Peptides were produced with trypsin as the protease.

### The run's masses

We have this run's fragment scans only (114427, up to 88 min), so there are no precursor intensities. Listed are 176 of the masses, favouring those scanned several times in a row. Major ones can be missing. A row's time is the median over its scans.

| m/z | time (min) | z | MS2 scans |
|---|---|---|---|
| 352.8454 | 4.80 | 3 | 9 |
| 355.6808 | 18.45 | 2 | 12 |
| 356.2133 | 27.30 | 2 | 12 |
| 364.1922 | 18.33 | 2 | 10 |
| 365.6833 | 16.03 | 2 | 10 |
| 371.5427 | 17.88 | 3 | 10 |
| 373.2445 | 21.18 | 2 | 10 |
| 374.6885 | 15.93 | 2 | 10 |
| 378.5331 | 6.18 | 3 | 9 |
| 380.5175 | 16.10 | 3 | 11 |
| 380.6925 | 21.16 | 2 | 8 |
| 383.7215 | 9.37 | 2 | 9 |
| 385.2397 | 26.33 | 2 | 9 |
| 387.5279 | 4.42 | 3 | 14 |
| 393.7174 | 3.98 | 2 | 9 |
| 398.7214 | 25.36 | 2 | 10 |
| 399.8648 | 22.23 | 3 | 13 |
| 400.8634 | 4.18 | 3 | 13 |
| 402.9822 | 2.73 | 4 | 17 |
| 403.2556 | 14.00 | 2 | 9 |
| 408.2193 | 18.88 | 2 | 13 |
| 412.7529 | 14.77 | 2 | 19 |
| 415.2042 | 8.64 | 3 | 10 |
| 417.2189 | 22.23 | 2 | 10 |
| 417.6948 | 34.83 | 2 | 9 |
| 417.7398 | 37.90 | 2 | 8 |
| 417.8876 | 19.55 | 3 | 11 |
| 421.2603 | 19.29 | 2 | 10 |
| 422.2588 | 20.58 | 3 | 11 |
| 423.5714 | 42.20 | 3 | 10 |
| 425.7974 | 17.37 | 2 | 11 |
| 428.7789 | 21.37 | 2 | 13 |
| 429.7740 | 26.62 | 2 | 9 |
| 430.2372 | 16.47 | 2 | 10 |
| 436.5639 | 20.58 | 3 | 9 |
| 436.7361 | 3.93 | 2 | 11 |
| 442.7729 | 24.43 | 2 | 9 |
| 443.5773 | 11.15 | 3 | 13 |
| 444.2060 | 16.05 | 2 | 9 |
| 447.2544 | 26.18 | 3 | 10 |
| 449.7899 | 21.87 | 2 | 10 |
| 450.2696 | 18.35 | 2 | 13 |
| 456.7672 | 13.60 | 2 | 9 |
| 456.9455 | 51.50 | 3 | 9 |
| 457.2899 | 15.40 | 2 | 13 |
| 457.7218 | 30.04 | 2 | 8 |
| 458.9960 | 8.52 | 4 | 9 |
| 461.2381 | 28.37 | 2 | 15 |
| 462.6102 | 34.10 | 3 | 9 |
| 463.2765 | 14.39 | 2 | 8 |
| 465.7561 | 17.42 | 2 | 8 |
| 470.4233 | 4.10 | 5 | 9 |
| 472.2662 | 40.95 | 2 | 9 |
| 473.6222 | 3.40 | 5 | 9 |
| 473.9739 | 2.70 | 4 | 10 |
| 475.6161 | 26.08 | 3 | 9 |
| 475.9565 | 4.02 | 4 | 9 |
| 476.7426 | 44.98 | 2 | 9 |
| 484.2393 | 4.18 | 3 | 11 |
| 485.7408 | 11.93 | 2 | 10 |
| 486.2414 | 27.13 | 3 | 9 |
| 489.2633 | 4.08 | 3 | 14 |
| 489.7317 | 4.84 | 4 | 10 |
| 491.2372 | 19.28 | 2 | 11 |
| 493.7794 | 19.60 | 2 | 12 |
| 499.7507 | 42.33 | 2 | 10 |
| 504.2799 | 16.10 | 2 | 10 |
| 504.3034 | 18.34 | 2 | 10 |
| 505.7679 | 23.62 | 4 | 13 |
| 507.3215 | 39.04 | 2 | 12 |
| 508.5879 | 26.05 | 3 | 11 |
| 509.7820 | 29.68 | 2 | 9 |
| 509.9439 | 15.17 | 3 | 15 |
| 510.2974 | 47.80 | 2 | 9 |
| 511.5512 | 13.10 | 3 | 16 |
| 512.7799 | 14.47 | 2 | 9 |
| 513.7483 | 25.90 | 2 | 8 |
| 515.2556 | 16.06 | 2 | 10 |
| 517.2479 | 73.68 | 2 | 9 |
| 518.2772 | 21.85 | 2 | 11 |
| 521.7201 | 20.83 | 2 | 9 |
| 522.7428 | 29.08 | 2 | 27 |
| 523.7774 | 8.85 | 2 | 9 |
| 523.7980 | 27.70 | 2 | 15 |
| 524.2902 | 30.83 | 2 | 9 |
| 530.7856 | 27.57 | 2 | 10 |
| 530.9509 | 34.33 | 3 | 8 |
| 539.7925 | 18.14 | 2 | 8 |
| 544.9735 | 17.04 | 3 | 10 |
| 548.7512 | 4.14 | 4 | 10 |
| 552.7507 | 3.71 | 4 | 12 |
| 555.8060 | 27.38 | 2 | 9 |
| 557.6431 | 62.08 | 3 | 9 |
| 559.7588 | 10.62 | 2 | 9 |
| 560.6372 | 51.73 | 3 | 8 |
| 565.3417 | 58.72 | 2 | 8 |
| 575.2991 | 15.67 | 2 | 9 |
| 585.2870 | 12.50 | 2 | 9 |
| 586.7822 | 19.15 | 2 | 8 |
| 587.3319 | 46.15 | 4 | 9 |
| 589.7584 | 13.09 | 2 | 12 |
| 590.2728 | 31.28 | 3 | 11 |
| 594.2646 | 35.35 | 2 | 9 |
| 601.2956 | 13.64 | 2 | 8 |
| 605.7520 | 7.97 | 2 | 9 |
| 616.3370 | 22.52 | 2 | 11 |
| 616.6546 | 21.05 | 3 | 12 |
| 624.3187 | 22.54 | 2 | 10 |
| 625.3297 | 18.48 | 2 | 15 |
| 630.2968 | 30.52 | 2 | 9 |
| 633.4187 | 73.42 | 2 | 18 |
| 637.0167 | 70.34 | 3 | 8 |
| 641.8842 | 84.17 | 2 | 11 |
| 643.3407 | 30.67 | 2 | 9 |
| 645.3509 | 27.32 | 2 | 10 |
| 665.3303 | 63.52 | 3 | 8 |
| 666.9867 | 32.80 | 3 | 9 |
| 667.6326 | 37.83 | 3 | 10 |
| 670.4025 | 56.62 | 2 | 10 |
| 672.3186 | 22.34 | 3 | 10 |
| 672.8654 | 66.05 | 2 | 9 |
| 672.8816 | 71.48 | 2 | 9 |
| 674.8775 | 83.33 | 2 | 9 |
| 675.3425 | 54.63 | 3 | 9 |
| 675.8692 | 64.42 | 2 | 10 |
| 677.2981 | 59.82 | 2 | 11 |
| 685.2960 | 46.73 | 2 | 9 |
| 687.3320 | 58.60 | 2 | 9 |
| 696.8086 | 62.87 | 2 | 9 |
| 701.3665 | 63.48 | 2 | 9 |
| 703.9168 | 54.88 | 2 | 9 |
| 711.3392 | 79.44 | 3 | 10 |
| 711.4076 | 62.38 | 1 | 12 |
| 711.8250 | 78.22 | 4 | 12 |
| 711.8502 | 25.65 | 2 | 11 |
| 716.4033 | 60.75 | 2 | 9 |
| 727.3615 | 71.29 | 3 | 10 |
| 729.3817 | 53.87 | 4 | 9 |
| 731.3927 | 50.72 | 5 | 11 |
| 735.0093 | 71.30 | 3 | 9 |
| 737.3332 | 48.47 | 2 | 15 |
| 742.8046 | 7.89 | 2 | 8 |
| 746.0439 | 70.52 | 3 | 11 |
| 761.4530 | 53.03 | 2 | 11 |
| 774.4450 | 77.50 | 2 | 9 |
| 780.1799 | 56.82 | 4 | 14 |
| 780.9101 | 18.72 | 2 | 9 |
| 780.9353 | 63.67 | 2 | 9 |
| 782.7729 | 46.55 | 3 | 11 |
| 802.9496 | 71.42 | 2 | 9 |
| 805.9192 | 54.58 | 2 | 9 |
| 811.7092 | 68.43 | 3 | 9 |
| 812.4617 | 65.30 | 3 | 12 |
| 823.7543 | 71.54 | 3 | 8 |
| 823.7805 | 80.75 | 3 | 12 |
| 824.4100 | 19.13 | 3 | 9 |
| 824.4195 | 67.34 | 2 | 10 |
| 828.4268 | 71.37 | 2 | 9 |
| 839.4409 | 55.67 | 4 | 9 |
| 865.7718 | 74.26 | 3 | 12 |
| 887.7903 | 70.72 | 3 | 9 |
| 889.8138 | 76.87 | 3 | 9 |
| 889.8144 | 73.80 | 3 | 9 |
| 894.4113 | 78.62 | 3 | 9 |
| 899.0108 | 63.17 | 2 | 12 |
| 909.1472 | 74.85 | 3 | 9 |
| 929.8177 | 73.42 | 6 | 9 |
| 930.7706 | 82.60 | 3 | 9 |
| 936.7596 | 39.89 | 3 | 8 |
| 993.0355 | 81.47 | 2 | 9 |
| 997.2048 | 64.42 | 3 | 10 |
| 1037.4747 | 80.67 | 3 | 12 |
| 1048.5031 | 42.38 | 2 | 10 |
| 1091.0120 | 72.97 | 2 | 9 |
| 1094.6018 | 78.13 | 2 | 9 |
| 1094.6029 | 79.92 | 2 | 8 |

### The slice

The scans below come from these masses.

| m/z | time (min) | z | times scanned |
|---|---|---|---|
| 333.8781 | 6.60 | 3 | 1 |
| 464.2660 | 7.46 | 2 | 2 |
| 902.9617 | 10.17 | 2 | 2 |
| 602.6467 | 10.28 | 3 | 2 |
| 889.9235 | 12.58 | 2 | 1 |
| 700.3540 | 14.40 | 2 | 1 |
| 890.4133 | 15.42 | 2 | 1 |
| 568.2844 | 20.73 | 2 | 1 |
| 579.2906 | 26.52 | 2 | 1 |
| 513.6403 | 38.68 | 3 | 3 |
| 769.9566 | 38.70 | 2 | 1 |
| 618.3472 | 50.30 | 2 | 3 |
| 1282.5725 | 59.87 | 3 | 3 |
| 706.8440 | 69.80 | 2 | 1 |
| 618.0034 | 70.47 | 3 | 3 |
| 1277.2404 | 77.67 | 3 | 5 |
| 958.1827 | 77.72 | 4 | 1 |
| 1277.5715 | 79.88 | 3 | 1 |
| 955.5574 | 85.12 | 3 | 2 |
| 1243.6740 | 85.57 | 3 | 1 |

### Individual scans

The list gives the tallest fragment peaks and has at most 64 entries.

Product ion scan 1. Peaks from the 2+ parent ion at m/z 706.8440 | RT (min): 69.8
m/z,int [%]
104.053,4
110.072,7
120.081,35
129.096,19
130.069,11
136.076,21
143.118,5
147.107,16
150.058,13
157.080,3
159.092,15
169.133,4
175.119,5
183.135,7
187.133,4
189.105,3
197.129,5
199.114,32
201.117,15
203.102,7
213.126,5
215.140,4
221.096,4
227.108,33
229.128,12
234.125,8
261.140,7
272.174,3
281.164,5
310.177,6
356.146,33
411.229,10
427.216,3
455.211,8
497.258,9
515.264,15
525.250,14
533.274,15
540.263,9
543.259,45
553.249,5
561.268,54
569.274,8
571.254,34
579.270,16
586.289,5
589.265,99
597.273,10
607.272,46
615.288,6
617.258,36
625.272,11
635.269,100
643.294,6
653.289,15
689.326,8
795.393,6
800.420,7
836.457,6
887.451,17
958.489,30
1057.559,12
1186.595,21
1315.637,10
Peak identities: [(120.081, "F immonium"), (136.076, "Y immonium"), (310.177, "y2"), (356.146, "b3"), (411.229, "y3"), (427.216, "a4"), (455.211, "b4"), (540.263, "y4"), (800.420, "y6"), (887.451, "y7"), (958.489, "y8"), (1057.559, "y9"), (1186.595, "y10"), (1315.637, "y11")]
Best candidate: PEEVASFLETYK - strong, 90%

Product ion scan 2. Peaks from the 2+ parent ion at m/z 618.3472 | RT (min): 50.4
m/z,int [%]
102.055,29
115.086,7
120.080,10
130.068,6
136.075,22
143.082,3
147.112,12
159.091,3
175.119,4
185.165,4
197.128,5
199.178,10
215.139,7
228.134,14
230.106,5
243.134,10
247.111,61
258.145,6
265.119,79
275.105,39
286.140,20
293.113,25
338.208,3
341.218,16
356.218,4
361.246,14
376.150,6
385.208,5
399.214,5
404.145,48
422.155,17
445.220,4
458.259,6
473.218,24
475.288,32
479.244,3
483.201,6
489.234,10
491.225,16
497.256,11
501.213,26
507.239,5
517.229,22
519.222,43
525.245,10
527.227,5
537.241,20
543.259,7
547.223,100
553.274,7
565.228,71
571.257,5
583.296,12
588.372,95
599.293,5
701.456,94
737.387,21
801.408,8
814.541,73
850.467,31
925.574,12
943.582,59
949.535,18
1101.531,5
Peak identities: [(102.055, "a1"), (136.075, "Y immonium"), (147.112, "y1"), (197.128, "int(IT-H2O)"), (215.139, "int(IT)"), (228.134, "int(LN)"), (243.134, "int(EL)"), (265.119, "a2"), (275.105, "b2-H2O"), (293.113, "b2"), (338.208, "int(ELI-H2O)"), (341.218, "int(ILN)"), (356.218, "int(ELI)"), (361.246, "y3"), (404.145, "b3-H2O"), (422.155, "b3"), (458.259, "y4-NH3"), (475.288, "y4"), (517.229, "b4-H2O"), (588.372, "y5"), (701.456, "y6"), (814.541, "y7"), (925.574, "y8-H2O"), (943.582, "y8")]
Best candidate: EYELILNITK - very strong, 99%

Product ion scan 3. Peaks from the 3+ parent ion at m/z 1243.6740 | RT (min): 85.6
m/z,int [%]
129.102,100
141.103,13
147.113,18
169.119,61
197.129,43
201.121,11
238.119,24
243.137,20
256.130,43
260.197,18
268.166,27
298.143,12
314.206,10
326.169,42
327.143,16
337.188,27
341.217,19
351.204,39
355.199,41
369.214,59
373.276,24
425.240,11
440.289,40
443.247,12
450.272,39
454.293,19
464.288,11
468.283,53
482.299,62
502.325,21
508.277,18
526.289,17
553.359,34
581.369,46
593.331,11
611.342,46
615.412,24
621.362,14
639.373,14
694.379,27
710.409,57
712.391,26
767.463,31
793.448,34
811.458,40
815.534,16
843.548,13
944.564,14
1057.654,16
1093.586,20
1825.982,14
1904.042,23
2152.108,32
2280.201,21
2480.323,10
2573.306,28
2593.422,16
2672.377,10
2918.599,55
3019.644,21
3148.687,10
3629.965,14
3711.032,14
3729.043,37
Peak identities: [(129.102, "y1-H2O"), (147.113, "y1"), (197.129, "b2"), (238.119, "int(PAS-H2O)"), (243.137, "int(LE)"), (256.130, "int(PAS)"), (260.197, "y2"), (268.166, "b3"), (298.143, "int(PEA)"), (314.206, "int(SLL)"), (326.169, "int(PID)"), (337.188, "b4-H2O"), (355.199, "b4"), (369.214, "int(PASL)"), (373.276, "y3"), (440.289, "a5"), (450.272, "b5-H2O"), (468.283, "b5"), (482.299, "int(PASLL)"), (502.325, "y4"), (526.289, "int(PIDLS)"), (581.369, "b6"), (611.342, "int(PASLLE)"), (615.412, "y5"), (639.373, "int(PIDLSL)"), (710.409, "b7"), (793.448, "b8-H2O"), (811.458, "b8"), (815.534, "y7"), (944.564, "y8"), (1057.654, "y9"), (1825.982, "y16"), (1904.042, "b18"), (2152.108, "y19"), (2280.201, "y20"), (2480.323, "y22"), (2573.306, "b24"), (2593.422, "y23"), (2672.377, "b25"), (2918.599, "y26"), (3019.644, "y27"), (3148.687, "y28"), (3629.965, "y33"), (3729.043, "prec")]
Best candidate: VPASLLETPIDLSLKPNDPEAENEVLETVLELIK - very strong, 99%

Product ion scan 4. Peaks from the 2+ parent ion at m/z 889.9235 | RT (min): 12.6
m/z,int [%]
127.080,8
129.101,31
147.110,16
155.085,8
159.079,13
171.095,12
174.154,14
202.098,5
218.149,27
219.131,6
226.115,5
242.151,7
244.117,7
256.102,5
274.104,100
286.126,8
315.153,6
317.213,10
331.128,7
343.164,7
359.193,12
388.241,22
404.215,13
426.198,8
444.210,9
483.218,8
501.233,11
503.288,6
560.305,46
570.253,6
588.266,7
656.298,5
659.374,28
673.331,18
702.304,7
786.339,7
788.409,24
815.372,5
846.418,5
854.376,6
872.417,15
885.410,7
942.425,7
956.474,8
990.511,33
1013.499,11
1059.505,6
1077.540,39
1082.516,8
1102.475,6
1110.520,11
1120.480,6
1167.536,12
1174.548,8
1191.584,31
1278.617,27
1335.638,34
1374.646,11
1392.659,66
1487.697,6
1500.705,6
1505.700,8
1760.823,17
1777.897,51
Peak identities: [(129.101, "y1-H2O"), (147.110, "y1"), (159.079, "b2"), (218.149, "y2"), (242.151, "int(AVA)"), (274.104, "b3"), (317.213, "y3"), (343.164, "int(GDLG)"), (426.198, "b5-H2O"), (444.210, "b5"), (483.218, "b6-H2O"), (501.233, "b6"), (503.288, "y5"), (560.305, "y6"), (570.253, "b7-H2O"), (588.266, "b7"), (659.374, "y7"), (702.304, "b8"), (788.409, "y8"), (990.511, "y10"), (1077.540, "y11"), (1102.475, "b12-H2O"), (1120.480, "b12"), (1174.548, "y12-NH3"), (1191.584, "y12"), (1278.617, "y13"), (1335.638, "y14"), (1374.646, "y15-H2O"), (1392.659, "y15")]
Best candidate: TGDLGGSNSTTEVGDAVAK - very strong, 99%

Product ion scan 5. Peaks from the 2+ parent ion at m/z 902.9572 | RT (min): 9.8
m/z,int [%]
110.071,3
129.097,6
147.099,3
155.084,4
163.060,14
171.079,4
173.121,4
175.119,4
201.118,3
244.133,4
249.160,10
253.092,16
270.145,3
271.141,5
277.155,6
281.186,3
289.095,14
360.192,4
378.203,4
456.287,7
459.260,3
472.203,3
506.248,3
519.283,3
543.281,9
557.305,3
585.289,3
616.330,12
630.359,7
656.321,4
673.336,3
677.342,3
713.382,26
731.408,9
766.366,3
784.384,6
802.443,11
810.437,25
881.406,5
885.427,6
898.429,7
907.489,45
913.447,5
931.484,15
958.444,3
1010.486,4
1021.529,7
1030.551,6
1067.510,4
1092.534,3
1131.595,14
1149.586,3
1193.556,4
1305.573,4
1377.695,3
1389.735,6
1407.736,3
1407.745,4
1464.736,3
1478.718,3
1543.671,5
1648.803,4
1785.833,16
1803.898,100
Peak identities: [(270.145, "b3"), (472.203, "int(PTASD)"), (519.283, "y5"), (585.289, "int(PTASDL)"), (616.330, "y6"), (656.321, "b7"), (713.382, "y7"), (766.366, "b8-H2O"), (784.384, "b8"), (810.437, "y8"), (881.406, "b9-NH3"), (898.429, "b9"), (907.489, "y9"), (1021.529, "y10"), (1092.534, "b11"), (1149.586, "y11"), (1377.695, "y13"), (1464.736, "y14")]
Best candidate: APTASDLQNPPPPPSSTK - very strong, 99%

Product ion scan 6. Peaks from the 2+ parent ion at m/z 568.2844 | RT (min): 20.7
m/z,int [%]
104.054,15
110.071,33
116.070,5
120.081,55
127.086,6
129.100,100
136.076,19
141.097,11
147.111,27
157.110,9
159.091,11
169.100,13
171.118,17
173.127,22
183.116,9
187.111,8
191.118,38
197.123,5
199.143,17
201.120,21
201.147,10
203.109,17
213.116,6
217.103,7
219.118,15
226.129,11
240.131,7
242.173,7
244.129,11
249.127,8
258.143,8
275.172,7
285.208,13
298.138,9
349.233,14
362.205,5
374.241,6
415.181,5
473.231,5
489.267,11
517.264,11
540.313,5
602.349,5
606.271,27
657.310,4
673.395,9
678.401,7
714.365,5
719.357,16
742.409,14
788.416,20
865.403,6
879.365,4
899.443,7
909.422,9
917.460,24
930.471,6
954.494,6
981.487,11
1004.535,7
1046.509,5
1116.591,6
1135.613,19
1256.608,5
Peak identities: [(120.081, "F immonium"), (147.111, "y1"), (191.118, "a2"), (258.143, "y2-NH3"), (275.172, "y2"), (374.241, "y3"), (415.181, "int(DAID)"), (489.267, "y4"), (602.349, "y5"), (673.395, "y6"), (788.416, "y7"), (899.443, "y8-H2O"), (917.460, "y8"), (1046.509, "y9-H2O")]
Best candidate: AFEDAIDVQK - very strong, 99%

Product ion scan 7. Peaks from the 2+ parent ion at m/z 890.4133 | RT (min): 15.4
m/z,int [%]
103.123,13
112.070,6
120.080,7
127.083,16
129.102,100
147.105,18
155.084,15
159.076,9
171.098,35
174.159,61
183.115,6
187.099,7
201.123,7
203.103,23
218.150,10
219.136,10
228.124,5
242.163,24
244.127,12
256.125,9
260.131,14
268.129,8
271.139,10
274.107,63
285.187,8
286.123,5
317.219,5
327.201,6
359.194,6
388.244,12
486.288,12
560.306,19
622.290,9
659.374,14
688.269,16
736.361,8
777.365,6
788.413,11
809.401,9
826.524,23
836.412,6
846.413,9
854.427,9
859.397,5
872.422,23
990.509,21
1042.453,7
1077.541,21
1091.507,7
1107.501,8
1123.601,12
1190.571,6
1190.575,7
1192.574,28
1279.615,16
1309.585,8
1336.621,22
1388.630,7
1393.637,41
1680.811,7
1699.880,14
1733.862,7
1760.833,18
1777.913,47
Relative to scan 4, this peptide measures about 0.98 Da heavier. Shared peaks include that scan's b3, y2, y3, y6, y7, y8, y10 and y11. Shifted by that mass: scan 4's y12 to 1192.574, y13 to 1279.615, y14 to 1336.621, y15 to 1393.637.
Peak identities: [(129.102, "y1-H2O"), (159.076, "b2"), (201.123, "y2-NH3"), (218.150, "y2"), (274.107, "b3"), (317.219, "y3"), (560.306, "y6"), (659.374, "y7"), (788.413, "y8"), (872.422, "y9-NH3"), (990.509, "y10"), (1077.541, "y11"), (1192.574, "y12"), (1279.615, "y13"), (1336.621, "y14"), (1393.637, "y15")]
Best candidate: TGDLGGSN(deam)STTEVGDAVAK - very strong, 99%

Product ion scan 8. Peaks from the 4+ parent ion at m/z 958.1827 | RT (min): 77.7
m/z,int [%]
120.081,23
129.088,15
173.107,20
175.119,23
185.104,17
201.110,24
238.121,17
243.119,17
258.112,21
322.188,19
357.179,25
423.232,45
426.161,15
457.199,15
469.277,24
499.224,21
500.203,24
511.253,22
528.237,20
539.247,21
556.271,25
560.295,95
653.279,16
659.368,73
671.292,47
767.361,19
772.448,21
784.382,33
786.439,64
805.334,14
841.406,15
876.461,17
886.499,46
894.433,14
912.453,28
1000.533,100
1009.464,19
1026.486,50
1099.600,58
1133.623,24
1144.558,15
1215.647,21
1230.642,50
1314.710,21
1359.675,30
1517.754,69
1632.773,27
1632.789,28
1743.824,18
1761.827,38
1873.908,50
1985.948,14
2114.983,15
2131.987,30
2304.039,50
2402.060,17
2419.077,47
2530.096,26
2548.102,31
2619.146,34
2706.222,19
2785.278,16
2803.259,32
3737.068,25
Peak identities: [(120.081, "F immonium"), (175.119, "y1"), (322.188, "y2"), (357.179, "int(DIGA)"), (423.232, "y3"), (426.161, "b5-NH3"), (500.203, "int(PSAED)"), (539.247, "b6-NH3"), (556.271, "b6"), (560.295, "y4"), (659.368, "y5"), (671.292, "b7"), (767.361, "b8-NH3"), (772.448, "y6"), (784.382, "b8"), (841.406, "b9"), (886.499, "y7"), (894.433, "b10-H2O"), (912.453, "b10"), (1000.533, "y8"), (1009.464, "b11-NH3"), (1026.486, "b11"), (1099.600, "y9"), (1230.642, "y10"), (1359.675, "y11"), (1517.754, "y13"), (1632.773, "y14"), (1743.824, "y15-H2O"), (1761.827, "y15"), (1985.948, "y17-H2O"), (2114.983, "y18-H2O"), (2402.060, "y21-H2O")]
Best candidate: VGGDNIDIGANPSAEDGDEELEDGTEMVNNIVHTFR - very strong, 99%

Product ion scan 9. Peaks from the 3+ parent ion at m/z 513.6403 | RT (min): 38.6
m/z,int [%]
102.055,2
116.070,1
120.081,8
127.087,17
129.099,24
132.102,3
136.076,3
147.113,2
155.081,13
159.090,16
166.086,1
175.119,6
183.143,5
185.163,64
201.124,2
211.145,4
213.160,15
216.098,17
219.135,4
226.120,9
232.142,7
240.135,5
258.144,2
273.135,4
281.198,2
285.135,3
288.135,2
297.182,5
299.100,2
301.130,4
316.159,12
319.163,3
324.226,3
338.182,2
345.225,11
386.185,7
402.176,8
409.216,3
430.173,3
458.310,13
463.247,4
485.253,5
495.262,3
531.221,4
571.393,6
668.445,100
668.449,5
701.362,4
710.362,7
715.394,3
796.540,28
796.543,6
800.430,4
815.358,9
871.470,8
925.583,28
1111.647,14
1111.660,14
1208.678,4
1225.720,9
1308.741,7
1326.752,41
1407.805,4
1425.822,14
Peak identities: [(102.055, "E immonium"), (159.090, "W immonium"), (175.119, "y1"), (185.163, "a2"), (201.124, "int(VT)"), (211.145, "int(PI)"), (213.160, "b2"), (216.098, "int(TN)"), (232.142, "y2"), (240.135, "int(EK-H2O)"), (258.144, "int(EK)"), (273.135, "int(NW-CO)"), (301.130, "int(NW)"), (324.226, "int(PII)"), (345.225, "y3"), (402.176, "int(TNW)"), (430.173, "int(NWE)"), (458.310, "y4"), (531.221, "int(TNWE)"), (571.393, "y5"), (668.445, "y6"), (796.540, "y7"), (871.470, "b7"), (925.583, "y8"), (1111.660, "y9"), (1208.678, "y10-NH3"), (1308.741, "y11-H2O"), (1326.752, "y11"), (1407.805, "y12-H2O"), (1425.822, "y12")]
Best candidate: LVTNWEKPIIIGR - very strong, 99%

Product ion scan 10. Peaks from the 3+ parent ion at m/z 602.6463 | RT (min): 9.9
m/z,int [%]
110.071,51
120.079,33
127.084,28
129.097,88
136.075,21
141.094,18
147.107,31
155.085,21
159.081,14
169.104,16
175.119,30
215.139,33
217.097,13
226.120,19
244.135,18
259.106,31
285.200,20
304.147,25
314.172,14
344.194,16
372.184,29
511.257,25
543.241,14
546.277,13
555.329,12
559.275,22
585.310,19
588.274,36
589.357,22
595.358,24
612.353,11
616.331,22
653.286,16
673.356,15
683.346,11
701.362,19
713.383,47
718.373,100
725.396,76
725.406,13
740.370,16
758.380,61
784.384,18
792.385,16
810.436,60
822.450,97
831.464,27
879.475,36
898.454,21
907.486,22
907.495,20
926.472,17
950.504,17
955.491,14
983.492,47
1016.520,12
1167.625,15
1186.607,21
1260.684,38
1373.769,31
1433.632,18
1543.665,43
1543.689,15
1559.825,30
Peak identities: [(543.241, "b6"), (546.277, "y16 3+"), (616.331, "y6"), (713.383, "y7"), (784.384, "b8"), (810.436, "y8"), (907.486, "y9")]
Best candidate: APTASDLQNPPPPPSSTK selected as M+1 - strong, 90%

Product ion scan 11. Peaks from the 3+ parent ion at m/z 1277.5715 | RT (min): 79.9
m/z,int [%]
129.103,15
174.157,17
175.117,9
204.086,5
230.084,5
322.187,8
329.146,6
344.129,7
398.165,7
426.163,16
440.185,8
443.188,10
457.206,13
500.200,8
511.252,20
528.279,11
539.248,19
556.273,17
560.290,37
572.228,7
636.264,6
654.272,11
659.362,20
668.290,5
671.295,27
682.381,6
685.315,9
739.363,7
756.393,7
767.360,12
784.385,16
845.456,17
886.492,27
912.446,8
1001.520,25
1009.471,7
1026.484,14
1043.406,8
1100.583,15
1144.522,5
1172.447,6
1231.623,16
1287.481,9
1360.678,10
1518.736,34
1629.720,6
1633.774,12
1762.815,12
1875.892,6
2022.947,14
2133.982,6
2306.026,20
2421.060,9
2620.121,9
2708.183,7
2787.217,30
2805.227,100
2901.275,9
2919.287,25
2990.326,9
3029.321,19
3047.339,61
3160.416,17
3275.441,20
Against scan 8, this peptide measures about 0.99 Da heavier. Shared peaks include that scan's b8, b10, b11, y1, y2, y4, y5 and y7. Shifted by that mass: that scan's y8 to 1001.520, y9 to 1100.583, y10 to 1231.623, y11 to 1360.678, y13 to 1518.736.
Peak identities: [(129.103, "a2"), (175.117, "y1"), (322.187, "y2"), (329.146, "b4"), (426.163, "b5-NH3"), (443.188, "b5"), (500.200, "int(PSAED)"), (528.279, "a6"), (539.248, "b6-NH3"), (556.273, "b6"), (560.290, "y4"), (654.272, "b7-NH3"), (659.362, "y5"), (671.295, "b7"), (756.393, "a8"), (767.360, "b8-NH3"), (784.385, "b8"), (886.492, "y7"), (912.446, "b10"), (1001.520, "y8"), (1009.471, "b11-NH3"), (1026.484, "b11"), (1100.583, "y9"), (1144.522, "y20-H2O 2+"), (1231.623, "y10"), (1360.678, "y11"), (1518.736, "y13"), (1629.720, "y30-NH3 2+"), (1633.774, "y14"), (1762.815, "y15"), (1875.892, "y16"), (2133.982, "y18"), (2306.026, "y20"), (2421.060, "y21"), (2708.183, "y24"), (2787.217, "y25-H2O"), (2805.227, "y25"), (2901.275, "y26-H2O"), (2919.287, "y26"), (2990.326, "y27"), (3029.321, "y28-H2O"), (3047.339, "y28"), (3160.416, "y29"), (3275.441, "y30")]
Best candidate: VGGDNIDIGANPSAEDGDEELEDGTEMVN(deam)NIVHTFR - very strong, 98%

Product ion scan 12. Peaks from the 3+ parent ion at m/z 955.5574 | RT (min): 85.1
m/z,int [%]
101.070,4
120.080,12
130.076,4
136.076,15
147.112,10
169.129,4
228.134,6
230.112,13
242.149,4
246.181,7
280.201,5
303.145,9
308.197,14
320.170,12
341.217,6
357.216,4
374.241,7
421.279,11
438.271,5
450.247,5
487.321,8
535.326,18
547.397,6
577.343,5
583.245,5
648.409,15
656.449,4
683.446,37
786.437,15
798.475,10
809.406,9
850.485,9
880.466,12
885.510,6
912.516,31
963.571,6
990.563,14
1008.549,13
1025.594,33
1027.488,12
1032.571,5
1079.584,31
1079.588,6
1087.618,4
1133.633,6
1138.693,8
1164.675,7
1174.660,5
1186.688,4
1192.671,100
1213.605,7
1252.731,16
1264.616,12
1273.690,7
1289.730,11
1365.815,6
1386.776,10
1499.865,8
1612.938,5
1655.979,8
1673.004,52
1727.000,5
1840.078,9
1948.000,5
Peak identities: [(101.070, "Q immonium"), (147.112, "y1"), (228.134, "int(LN)"), (230.112, "b2"), (242.149, "int(QL)"), (246.181, "y2"), (308.197, "int(LPP)"), (341.217, "int(ILN)"), (357.216, "y3-NH3"), (374.241, "y3"), (421.279, "int(LPPI)"), (438.271, "int(PILN)"), (450.247, "int(HQAL)"), (487.321, "y4"), (535.326, "int(PPILN)"), (648.409, "int(PPILNL)"), (683.446, "y6"), (798.475, "y7"), (912.516, "y8"), (1008.549, "b9"), (1025.594, "y9"), (1079.584, "b10"), (1138.693, "y10"), (1164.675, "a11"), (1174.660, "b11-H2O"), (1192.671, "b11"), (1252.731, "y11"), (1289.730, "b12"), (1365.815, "y12"), (1386.776, "b13"), (1499.865, "b14"), (1612.938, "b15"), (1655.979, "y15-NH3"), (1673.004, "y15"), (1727.000, "b16"), (1840.078, "b17")]
Best candidate: TQLTSLVHQALPPILNLINDPVLQVK - very strong, 99%

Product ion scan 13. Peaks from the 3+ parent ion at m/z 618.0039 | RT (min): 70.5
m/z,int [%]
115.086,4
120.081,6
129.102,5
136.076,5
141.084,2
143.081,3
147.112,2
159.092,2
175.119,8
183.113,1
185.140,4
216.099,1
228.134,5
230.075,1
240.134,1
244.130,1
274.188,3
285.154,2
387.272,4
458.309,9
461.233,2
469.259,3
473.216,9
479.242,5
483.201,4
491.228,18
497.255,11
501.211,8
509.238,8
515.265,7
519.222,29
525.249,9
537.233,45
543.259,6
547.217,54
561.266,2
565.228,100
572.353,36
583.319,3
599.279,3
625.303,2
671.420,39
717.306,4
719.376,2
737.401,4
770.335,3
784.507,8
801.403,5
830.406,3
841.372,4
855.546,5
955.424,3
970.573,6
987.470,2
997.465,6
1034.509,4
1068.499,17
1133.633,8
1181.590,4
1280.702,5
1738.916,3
Peak identities: [(120.081, "F immonium"), (136.076, "Y immonium"), (175.119, "y1"), (228.134, "b2"), (274.188, "y2"), (285.154, "int(VNA)"), (387.272, "y3"), (458.309, "y4"), (572.353, "y5"), (671.420, "y6"), (719.376, "b6"), (784.507, "y7"), (855.546, "y8"), (970.573, "y9"), (997.465, "b8"), (1068.499, "b9"), (1133.633, "y10"), (1181.590, "b10"), (1280.702, "y11"), (1738.916, "y15")]
Best candidate: INTDKFYDAIVNALVR - very strong, 99%

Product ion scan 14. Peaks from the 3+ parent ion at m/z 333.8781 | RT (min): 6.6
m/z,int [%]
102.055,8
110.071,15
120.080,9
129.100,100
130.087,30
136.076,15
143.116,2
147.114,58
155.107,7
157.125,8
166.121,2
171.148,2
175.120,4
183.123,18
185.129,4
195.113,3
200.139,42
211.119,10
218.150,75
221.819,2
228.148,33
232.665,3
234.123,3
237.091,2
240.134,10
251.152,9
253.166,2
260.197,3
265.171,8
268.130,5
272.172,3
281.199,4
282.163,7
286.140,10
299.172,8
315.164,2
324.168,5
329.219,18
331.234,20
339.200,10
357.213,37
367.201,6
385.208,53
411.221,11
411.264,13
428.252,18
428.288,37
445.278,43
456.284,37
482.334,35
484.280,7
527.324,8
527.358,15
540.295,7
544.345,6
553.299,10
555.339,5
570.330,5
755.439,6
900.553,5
Peak identities: [(102.055, "E immonium"), (130.087, "y1-NH3"), (147.114, "y1"), (166.121, "y3 2+"), (200.139, "y2-H2O"), (218.150, "y2"), (299.172, "int(NIA)"), (329.219, "a3"), (331.234, "y3"), (339.200, "b3-H2O"), (357.213, "b3"), (428.252, "y4-NH3"), (428.288, "a4"), (445.278, "y4"), (456.284, "b4"), (527.324, "y5-NH3"), (544.345, "y5"), (755.439, "y7-NH3"), (900.553, "y8")]
Best candidate: VKEVVNIAK - very strong, 99%

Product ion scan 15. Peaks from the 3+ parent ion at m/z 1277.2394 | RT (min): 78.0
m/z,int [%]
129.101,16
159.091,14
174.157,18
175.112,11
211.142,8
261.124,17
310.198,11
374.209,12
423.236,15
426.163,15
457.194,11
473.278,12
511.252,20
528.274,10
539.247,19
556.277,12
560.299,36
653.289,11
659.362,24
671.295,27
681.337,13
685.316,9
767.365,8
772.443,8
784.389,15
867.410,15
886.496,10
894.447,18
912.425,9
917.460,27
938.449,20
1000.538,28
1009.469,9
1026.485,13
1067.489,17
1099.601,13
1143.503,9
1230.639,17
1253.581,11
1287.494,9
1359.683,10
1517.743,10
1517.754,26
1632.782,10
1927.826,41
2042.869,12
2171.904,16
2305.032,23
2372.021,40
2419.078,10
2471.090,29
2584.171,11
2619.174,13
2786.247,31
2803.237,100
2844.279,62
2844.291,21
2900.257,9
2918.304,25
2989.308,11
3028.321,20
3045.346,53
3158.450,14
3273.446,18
The same neutral mass as scan 8, at another charge and at about the same time. Recurring here: that scan's y6, y7, y8, y9, y10, y11, y13 and y14.
Peak identities: [(129.101, "a2"), (423.236, "y3"), (426.163, "b5-NH3"), (528.274, "a6"), (539.247, "b6-NH3"), (556.277, "b6"), (560.299, "y4"), (653.289, "b7-H2O"), (659.362, "y5"), (671.295, "b7"), (767.365, "b8-NH3"), (772.443, "y6"), (784.389, "b8"), (886.496, "y7"), (894.447, "b10-H2O"), (912.425, "b10"), (1000.538, "y8"), (1009.469, "b11-NH3"), (1026.485, "b11"), (1099.601, "y9"), (1230.639, "y10"), (1359.683, "y11"), (1517.754, "y13"), (1632.782, "y14"), (2305.032, "y20"), (2786.247, "y25-H2O"), (2900.257, "y26-H2O"), (2918.304, "y26"), (2989.308, "y27"), (3028.321, "y28-H2O")]
Best candidate: VGGDNIDIGANPSAEDGDEELEDGTEMVNNIVHTFR - very strong, 99%

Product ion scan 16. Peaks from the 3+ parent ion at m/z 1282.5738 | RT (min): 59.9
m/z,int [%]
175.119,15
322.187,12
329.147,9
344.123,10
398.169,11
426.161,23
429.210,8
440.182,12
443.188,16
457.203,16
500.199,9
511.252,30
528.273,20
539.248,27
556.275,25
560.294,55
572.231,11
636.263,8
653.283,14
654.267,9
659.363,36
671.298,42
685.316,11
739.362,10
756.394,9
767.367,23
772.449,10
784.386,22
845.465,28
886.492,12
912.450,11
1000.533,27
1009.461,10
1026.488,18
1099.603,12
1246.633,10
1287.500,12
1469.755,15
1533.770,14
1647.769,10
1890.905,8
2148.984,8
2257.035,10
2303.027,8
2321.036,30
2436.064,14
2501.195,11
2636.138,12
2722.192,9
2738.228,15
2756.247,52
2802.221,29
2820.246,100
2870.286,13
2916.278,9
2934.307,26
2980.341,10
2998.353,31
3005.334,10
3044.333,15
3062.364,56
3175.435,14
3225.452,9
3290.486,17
Compared with scan 8, the neutral mass is about 16.00 Da heavier. Shared peaks include scan 8's y1, y2, y4, y5, y6, y7, y8 and y9. Shifted by that mass: that scan's y10 to 1246.633, y13 to 1533.770.
Peak identities: [(175.119, "y1"), (322.187, "y2"), (329.147, "b4"), (344.123, "int(GGDN)"), (426.161, "b5-NH3"), (443.188, "b5"), (500.199, "int(PSAED)"), (539.248, "b6-NH3"), (556.275, "b6"), (560.294, "y4"), (653.283, "b7-H2O"), (654.267, "b7-NH3"), (659.363, "y5"), (671.298, "b7"), (756.394, "a8"), (772.449, "y6"), (784.386, "b8"), (886.492, "y7"), (912.450, "b10"), (1000.533, "y8"), (1009.461, "b11-NH3"), (1026.488, "b11"), (1099.603, "y9"), (1246.633, "y10"), (1469.755, "y13-CH4SO"), (1533.770, "y13"), (1890.905, "y16"), (2148.984, "y18"), (2257.035, "y20-CH4SO"), (2303.027, "y20-H2O"), (2321.036, "y20"), (2436.064, "y21"), (2636.138, "y23"), (2756.247, "y25-CH4SO"), (2802.221, "y25-H2O"), (2820.246, "y25"), (2870.286, "y26-CH4SO"), (2916.278, "y26-H2O"), (2934.307, "y26"), (2998.353, "y28-CH4SO"), (3005.334, "y27"), (3044.333, "y28-H2O"), (3062.364, "y28"), (3175.435, "y29"), (3290.486, "y30")]
Best candidate: VGGDNIDIGANPSAEDGDEELEDGTEM(ox)VNNIVHTFR - very strong, 99%

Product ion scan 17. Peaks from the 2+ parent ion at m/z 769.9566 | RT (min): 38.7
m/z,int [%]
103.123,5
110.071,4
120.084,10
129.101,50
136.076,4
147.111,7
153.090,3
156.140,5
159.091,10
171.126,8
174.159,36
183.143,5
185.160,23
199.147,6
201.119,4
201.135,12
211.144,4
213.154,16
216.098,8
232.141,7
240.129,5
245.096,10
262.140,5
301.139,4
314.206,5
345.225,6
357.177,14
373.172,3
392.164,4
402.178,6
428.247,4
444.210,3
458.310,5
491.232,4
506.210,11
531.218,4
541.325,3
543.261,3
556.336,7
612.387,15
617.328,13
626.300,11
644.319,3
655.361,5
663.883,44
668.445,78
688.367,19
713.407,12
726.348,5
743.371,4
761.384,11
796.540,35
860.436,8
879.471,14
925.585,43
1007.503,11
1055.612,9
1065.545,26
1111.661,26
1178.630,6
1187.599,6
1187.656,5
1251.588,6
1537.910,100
The same neutral mass as scan 9, at another charge and at about the same time. Recurring here: that scan's y2, y3, y4, y6, y7, y8 and y9.
Peak identities: [(159.091, "W immonium"), (232.141, "y2"), (314.206, "b3"), (345.225, "y3"), (402.178, "int(TNW)"), (428.247, "b4"), (458.310, "y4"), (531.218, "int(TNWE)"), (556.336, "y9 2+"), (655.361, "y11-NH3 2+"), (663.883, "y11 2+"), (668.445, "y6"), (713.407, "y12 2+"), (726.348, "b6-NH3"), (743.371, "b6"), (796.540, "y7"), (925.585, "y8"), (1111.661, "y9")]
Best candidate: LVTNWEKPIIIGR - very strong, 99%

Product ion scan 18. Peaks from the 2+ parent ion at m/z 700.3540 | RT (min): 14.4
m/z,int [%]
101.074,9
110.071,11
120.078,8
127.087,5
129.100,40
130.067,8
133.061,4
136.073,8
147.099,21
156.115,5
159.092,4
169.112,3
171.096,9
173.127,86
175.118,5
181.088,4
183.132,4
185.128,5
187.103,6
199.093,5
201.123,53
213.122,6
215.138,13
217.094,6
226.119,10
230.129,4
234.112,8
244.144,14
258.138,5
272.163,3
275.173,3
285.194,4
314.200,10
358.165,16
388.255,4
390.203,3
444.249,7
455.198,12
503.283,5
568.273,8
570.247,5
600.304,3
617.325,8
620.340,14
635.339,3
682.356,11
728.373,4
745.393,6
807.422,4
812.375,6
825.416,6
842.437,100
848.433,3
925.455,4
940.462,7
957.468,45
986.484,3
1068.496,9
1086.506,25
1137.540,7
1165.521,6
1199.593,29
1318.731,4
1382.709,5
Peak identities: [(173.127, "a2"), (201.123, "b2"), (226.119, "int(PQ)"), (275.173, "y2"), (388.255, "y3"), (503.283, "y4"), (568.273, "int(PQNDI)"), (600.304, "y10 2+"), (617.325, "y5"), (745.393, "y6"), (825.416, "y7-NH3"), (842.437, "y7"), (957.468, "y8"), (1068.496, "y9-H2O"), (1086.506, "y9"), (1199.593, "y10")]
Best candidate: TVLEDPQNDIQK - very strong, 99%

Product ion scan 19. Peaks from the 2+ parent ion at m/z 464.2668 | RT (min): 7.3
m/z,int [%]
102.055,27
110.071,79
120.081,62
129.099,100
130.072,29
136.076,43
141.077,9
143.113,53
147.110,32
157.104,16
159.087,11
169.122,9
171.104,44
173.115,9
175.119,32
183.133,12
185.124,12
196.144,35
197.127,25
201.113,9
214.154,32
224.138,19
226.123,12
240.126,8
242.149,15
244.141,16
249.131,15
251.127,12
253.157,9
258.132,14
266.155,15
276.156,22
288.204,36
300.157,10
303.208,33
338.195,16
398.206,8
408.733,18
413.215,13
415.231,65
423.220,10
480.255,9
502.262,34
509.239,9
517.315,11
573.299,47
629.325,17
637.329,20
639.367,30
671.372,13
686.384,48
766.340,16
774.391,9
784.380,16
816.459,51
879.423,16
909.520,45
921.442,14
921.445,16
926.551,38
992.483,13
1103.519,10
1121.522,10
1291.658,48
Peak identities: [(147.110, "y1"), (214.154, "a2"), (224.138, "b2-H2O"), (242.149, "b2"), (398.206, "y4-NH3"), (415.231, "y4"), (502.262, "y5"), (573.299, "y6"), (686.384, "y7")]
Best candidate: QLLASPGNK - very strong, 99%

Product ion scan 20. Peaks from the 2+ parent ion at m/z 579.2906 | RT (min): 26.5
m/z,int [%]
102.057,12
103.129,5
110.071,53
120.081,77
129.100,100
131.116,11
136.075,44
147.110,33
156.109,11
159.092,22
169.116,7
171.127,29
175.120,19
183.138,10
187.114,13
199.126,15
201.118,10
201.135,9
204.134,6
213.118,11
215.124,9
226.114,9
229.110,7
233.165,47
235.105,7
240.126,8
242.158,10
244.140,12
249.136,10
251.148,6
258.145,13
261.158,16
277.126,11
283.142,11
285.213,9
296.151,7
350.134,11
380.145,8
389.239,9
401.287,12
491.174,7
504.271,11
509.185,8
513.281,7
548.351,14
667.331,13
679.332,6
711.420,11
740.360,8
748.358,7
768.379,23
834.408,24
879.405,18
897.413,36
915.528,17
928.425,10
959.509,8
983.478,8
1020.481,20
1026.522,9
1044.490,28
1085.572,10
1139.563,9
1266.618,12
Peak identities: [(102.057, "E immonium"), (120.081, "F immonium"), (136.075, "Y immonium"), (233.165, "a2"), (258.145, "y2-H2O"), (261.158, "b2"), (380.145, "int(TYD)"), (389.239, "y3"), (504.271, "y4"), (509.185, "int(ETYD)"), (667.331, "y5"), (768.379, "y6"), (879.405, "y7-H2O"), (897.413, "y7"), (1044.490, "y8")]
Best candidate: IFETYDIEK - very strong, 98%

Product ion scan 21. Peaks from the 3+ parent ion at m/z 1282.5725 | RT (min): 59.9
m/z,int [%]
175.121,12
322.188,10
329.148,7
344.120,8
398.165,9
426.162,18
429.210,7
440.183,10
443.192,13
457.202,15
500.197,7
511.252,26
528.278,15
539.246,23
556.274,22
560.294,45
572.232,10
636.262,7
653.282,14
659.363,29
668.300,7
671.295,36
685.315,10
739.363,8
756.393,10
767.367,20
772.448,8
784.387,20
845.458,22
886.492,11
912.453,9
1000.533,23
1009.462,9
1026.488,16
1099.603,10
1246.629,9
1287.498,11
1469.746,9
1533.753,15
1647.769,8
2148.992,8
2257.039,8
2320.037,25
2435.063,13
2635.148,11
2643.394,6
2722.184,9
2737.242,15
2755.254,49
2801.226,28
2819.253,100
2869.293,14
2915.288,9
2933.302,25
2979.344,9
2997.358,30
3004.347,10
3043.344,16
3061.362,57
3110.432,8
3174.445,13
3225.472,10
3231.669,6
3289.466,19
Same precursor as scan 16 and at about the same time. Recurring here: scan 16's y5, y6, y7, y8, y9, y10, y13 and y18.
Peak identities: [(175.121, "y1"), (322.188, "y2"), (329.148, "b4"), (344.120, "int(GGDN)"), (426.162, "b5-NH3"), (443.192, "b5"), (500.197, "int(PSAED)"), (528.278, "a6"), (539.246, "b6-NH3"), (556.274, "b6"), (560.294, "y4"), (659.363, "y5"), (671.295, "b7"), (756.393, "a8"), (772.448, "y6"), (784.387, "b8"), (886.492, "y7"), (912.453, "b10"), (1000.533, "y8"), (1009.462, "b11-NH3"), (1026.488, "b11"), (1099.603, "y9"), (1246.629, "y10"), (1469.746, "y13-CH4SO"), (1533.753, "y13"), (2148.992, "y18"), (2257.039, "y20-CH4SO")]
Best candidate: VGGDNIDIGANPSAEDGDEELEDGTEM(ox)VNNIVHTFR - very strong, 99%

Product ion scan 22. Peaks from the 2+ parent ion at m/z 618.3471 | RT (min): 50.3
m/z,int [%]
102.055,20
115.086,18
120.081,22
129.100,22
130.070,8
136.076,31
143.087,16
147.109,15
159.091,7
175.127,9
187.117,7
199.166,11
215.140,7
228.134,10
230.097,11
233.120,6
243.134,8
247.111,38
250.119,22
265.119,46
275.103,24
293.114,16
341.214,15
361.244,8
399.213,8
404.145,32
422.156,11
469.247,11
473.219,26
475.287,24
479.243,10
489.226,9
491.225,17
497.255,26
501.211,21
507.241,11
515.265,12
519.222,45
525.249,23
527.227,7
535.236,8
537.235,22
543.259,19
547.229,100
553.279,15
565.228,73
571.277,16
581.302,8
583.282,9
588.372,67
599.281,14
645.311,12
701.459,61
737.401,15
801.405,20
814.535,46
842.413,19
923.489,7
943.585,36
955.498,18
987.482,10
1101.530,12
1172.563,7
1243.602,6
Same precursor as scan 2 and at about the same time. The peaks in common include scan 2's b2, b3, y3, y4, y5, y6, y7 and y8.
Peak identities: [(102.055, "a1"), (136.076, "Y immonium"), (265.119, "a2"), (275.103, "b2-H2O"), (293.114, "b2"), (361.244, "y3"), (404.145, "b3-H2O"), (422.156, "b3"), (475.287, "y4"), (535.236, "b4"), (588.372, "y5"), (701.459, "y6"), (814.535, "y7"), (943.585, "y8")]
Best candidate: EYELILNITK - very strong, 99%

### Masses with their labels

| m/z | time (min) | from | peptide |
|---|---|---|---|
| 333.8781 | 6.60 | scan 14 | VKEVVNIAK |
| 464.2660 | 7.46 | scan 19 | QLLASPGNK |
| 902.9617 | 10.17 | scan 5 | APTASDLQNPPPPPSSTK |
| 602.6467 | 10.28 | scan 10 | APTASDLQNPPPPPSSTK selected as M+1 |
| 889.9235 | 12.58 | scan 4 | TGDLGGSNSTTEVGDAVAK |
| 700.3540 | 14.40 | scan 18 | TVLEDPQNDIQK |
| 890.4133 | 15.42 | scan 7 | TGDLGGSN(deam)STTEVGDAVAK |
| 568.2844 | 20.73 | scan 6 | AFEDAIDVQK |
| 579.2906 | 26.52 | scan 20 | IFETYDIEK |
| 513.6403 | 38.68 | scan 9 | LVTNWEKPIIIGR |
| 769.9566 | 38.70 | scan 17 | LVTNWEKPIIIGR |
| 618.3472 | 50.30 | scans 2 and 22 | EYELILNITK |
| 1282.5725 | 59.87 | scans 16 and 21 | VGGDNIDIGANPSAEDGDEELEDGTEM(ox)VNNIVHTFR |
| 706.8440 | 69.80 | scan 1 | PEEVASFLETYK |
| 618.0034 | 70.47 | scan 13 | INTDKFYDAIVNALVR |
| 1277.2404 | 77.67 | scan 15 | VGGDNIDIGANPSAEDGDEELEDGTEMVNNIVHTFR |
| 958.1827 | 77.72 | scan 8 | VGGDNIDIGANPSAEDGDEELEDGTEMVNNIVHTFR |
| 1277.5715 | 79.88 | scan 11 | VGGDNIDIGANPSAEDGDEELEDGTEMVN(deam)NIVHTFR |
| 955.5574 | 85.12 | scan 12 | TQLTSLVHQALPPILNLINDPVLQVK |
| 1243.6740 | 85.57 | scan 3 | VPASLLETPIDLSLKPNDPEAENEVLETVLELIK |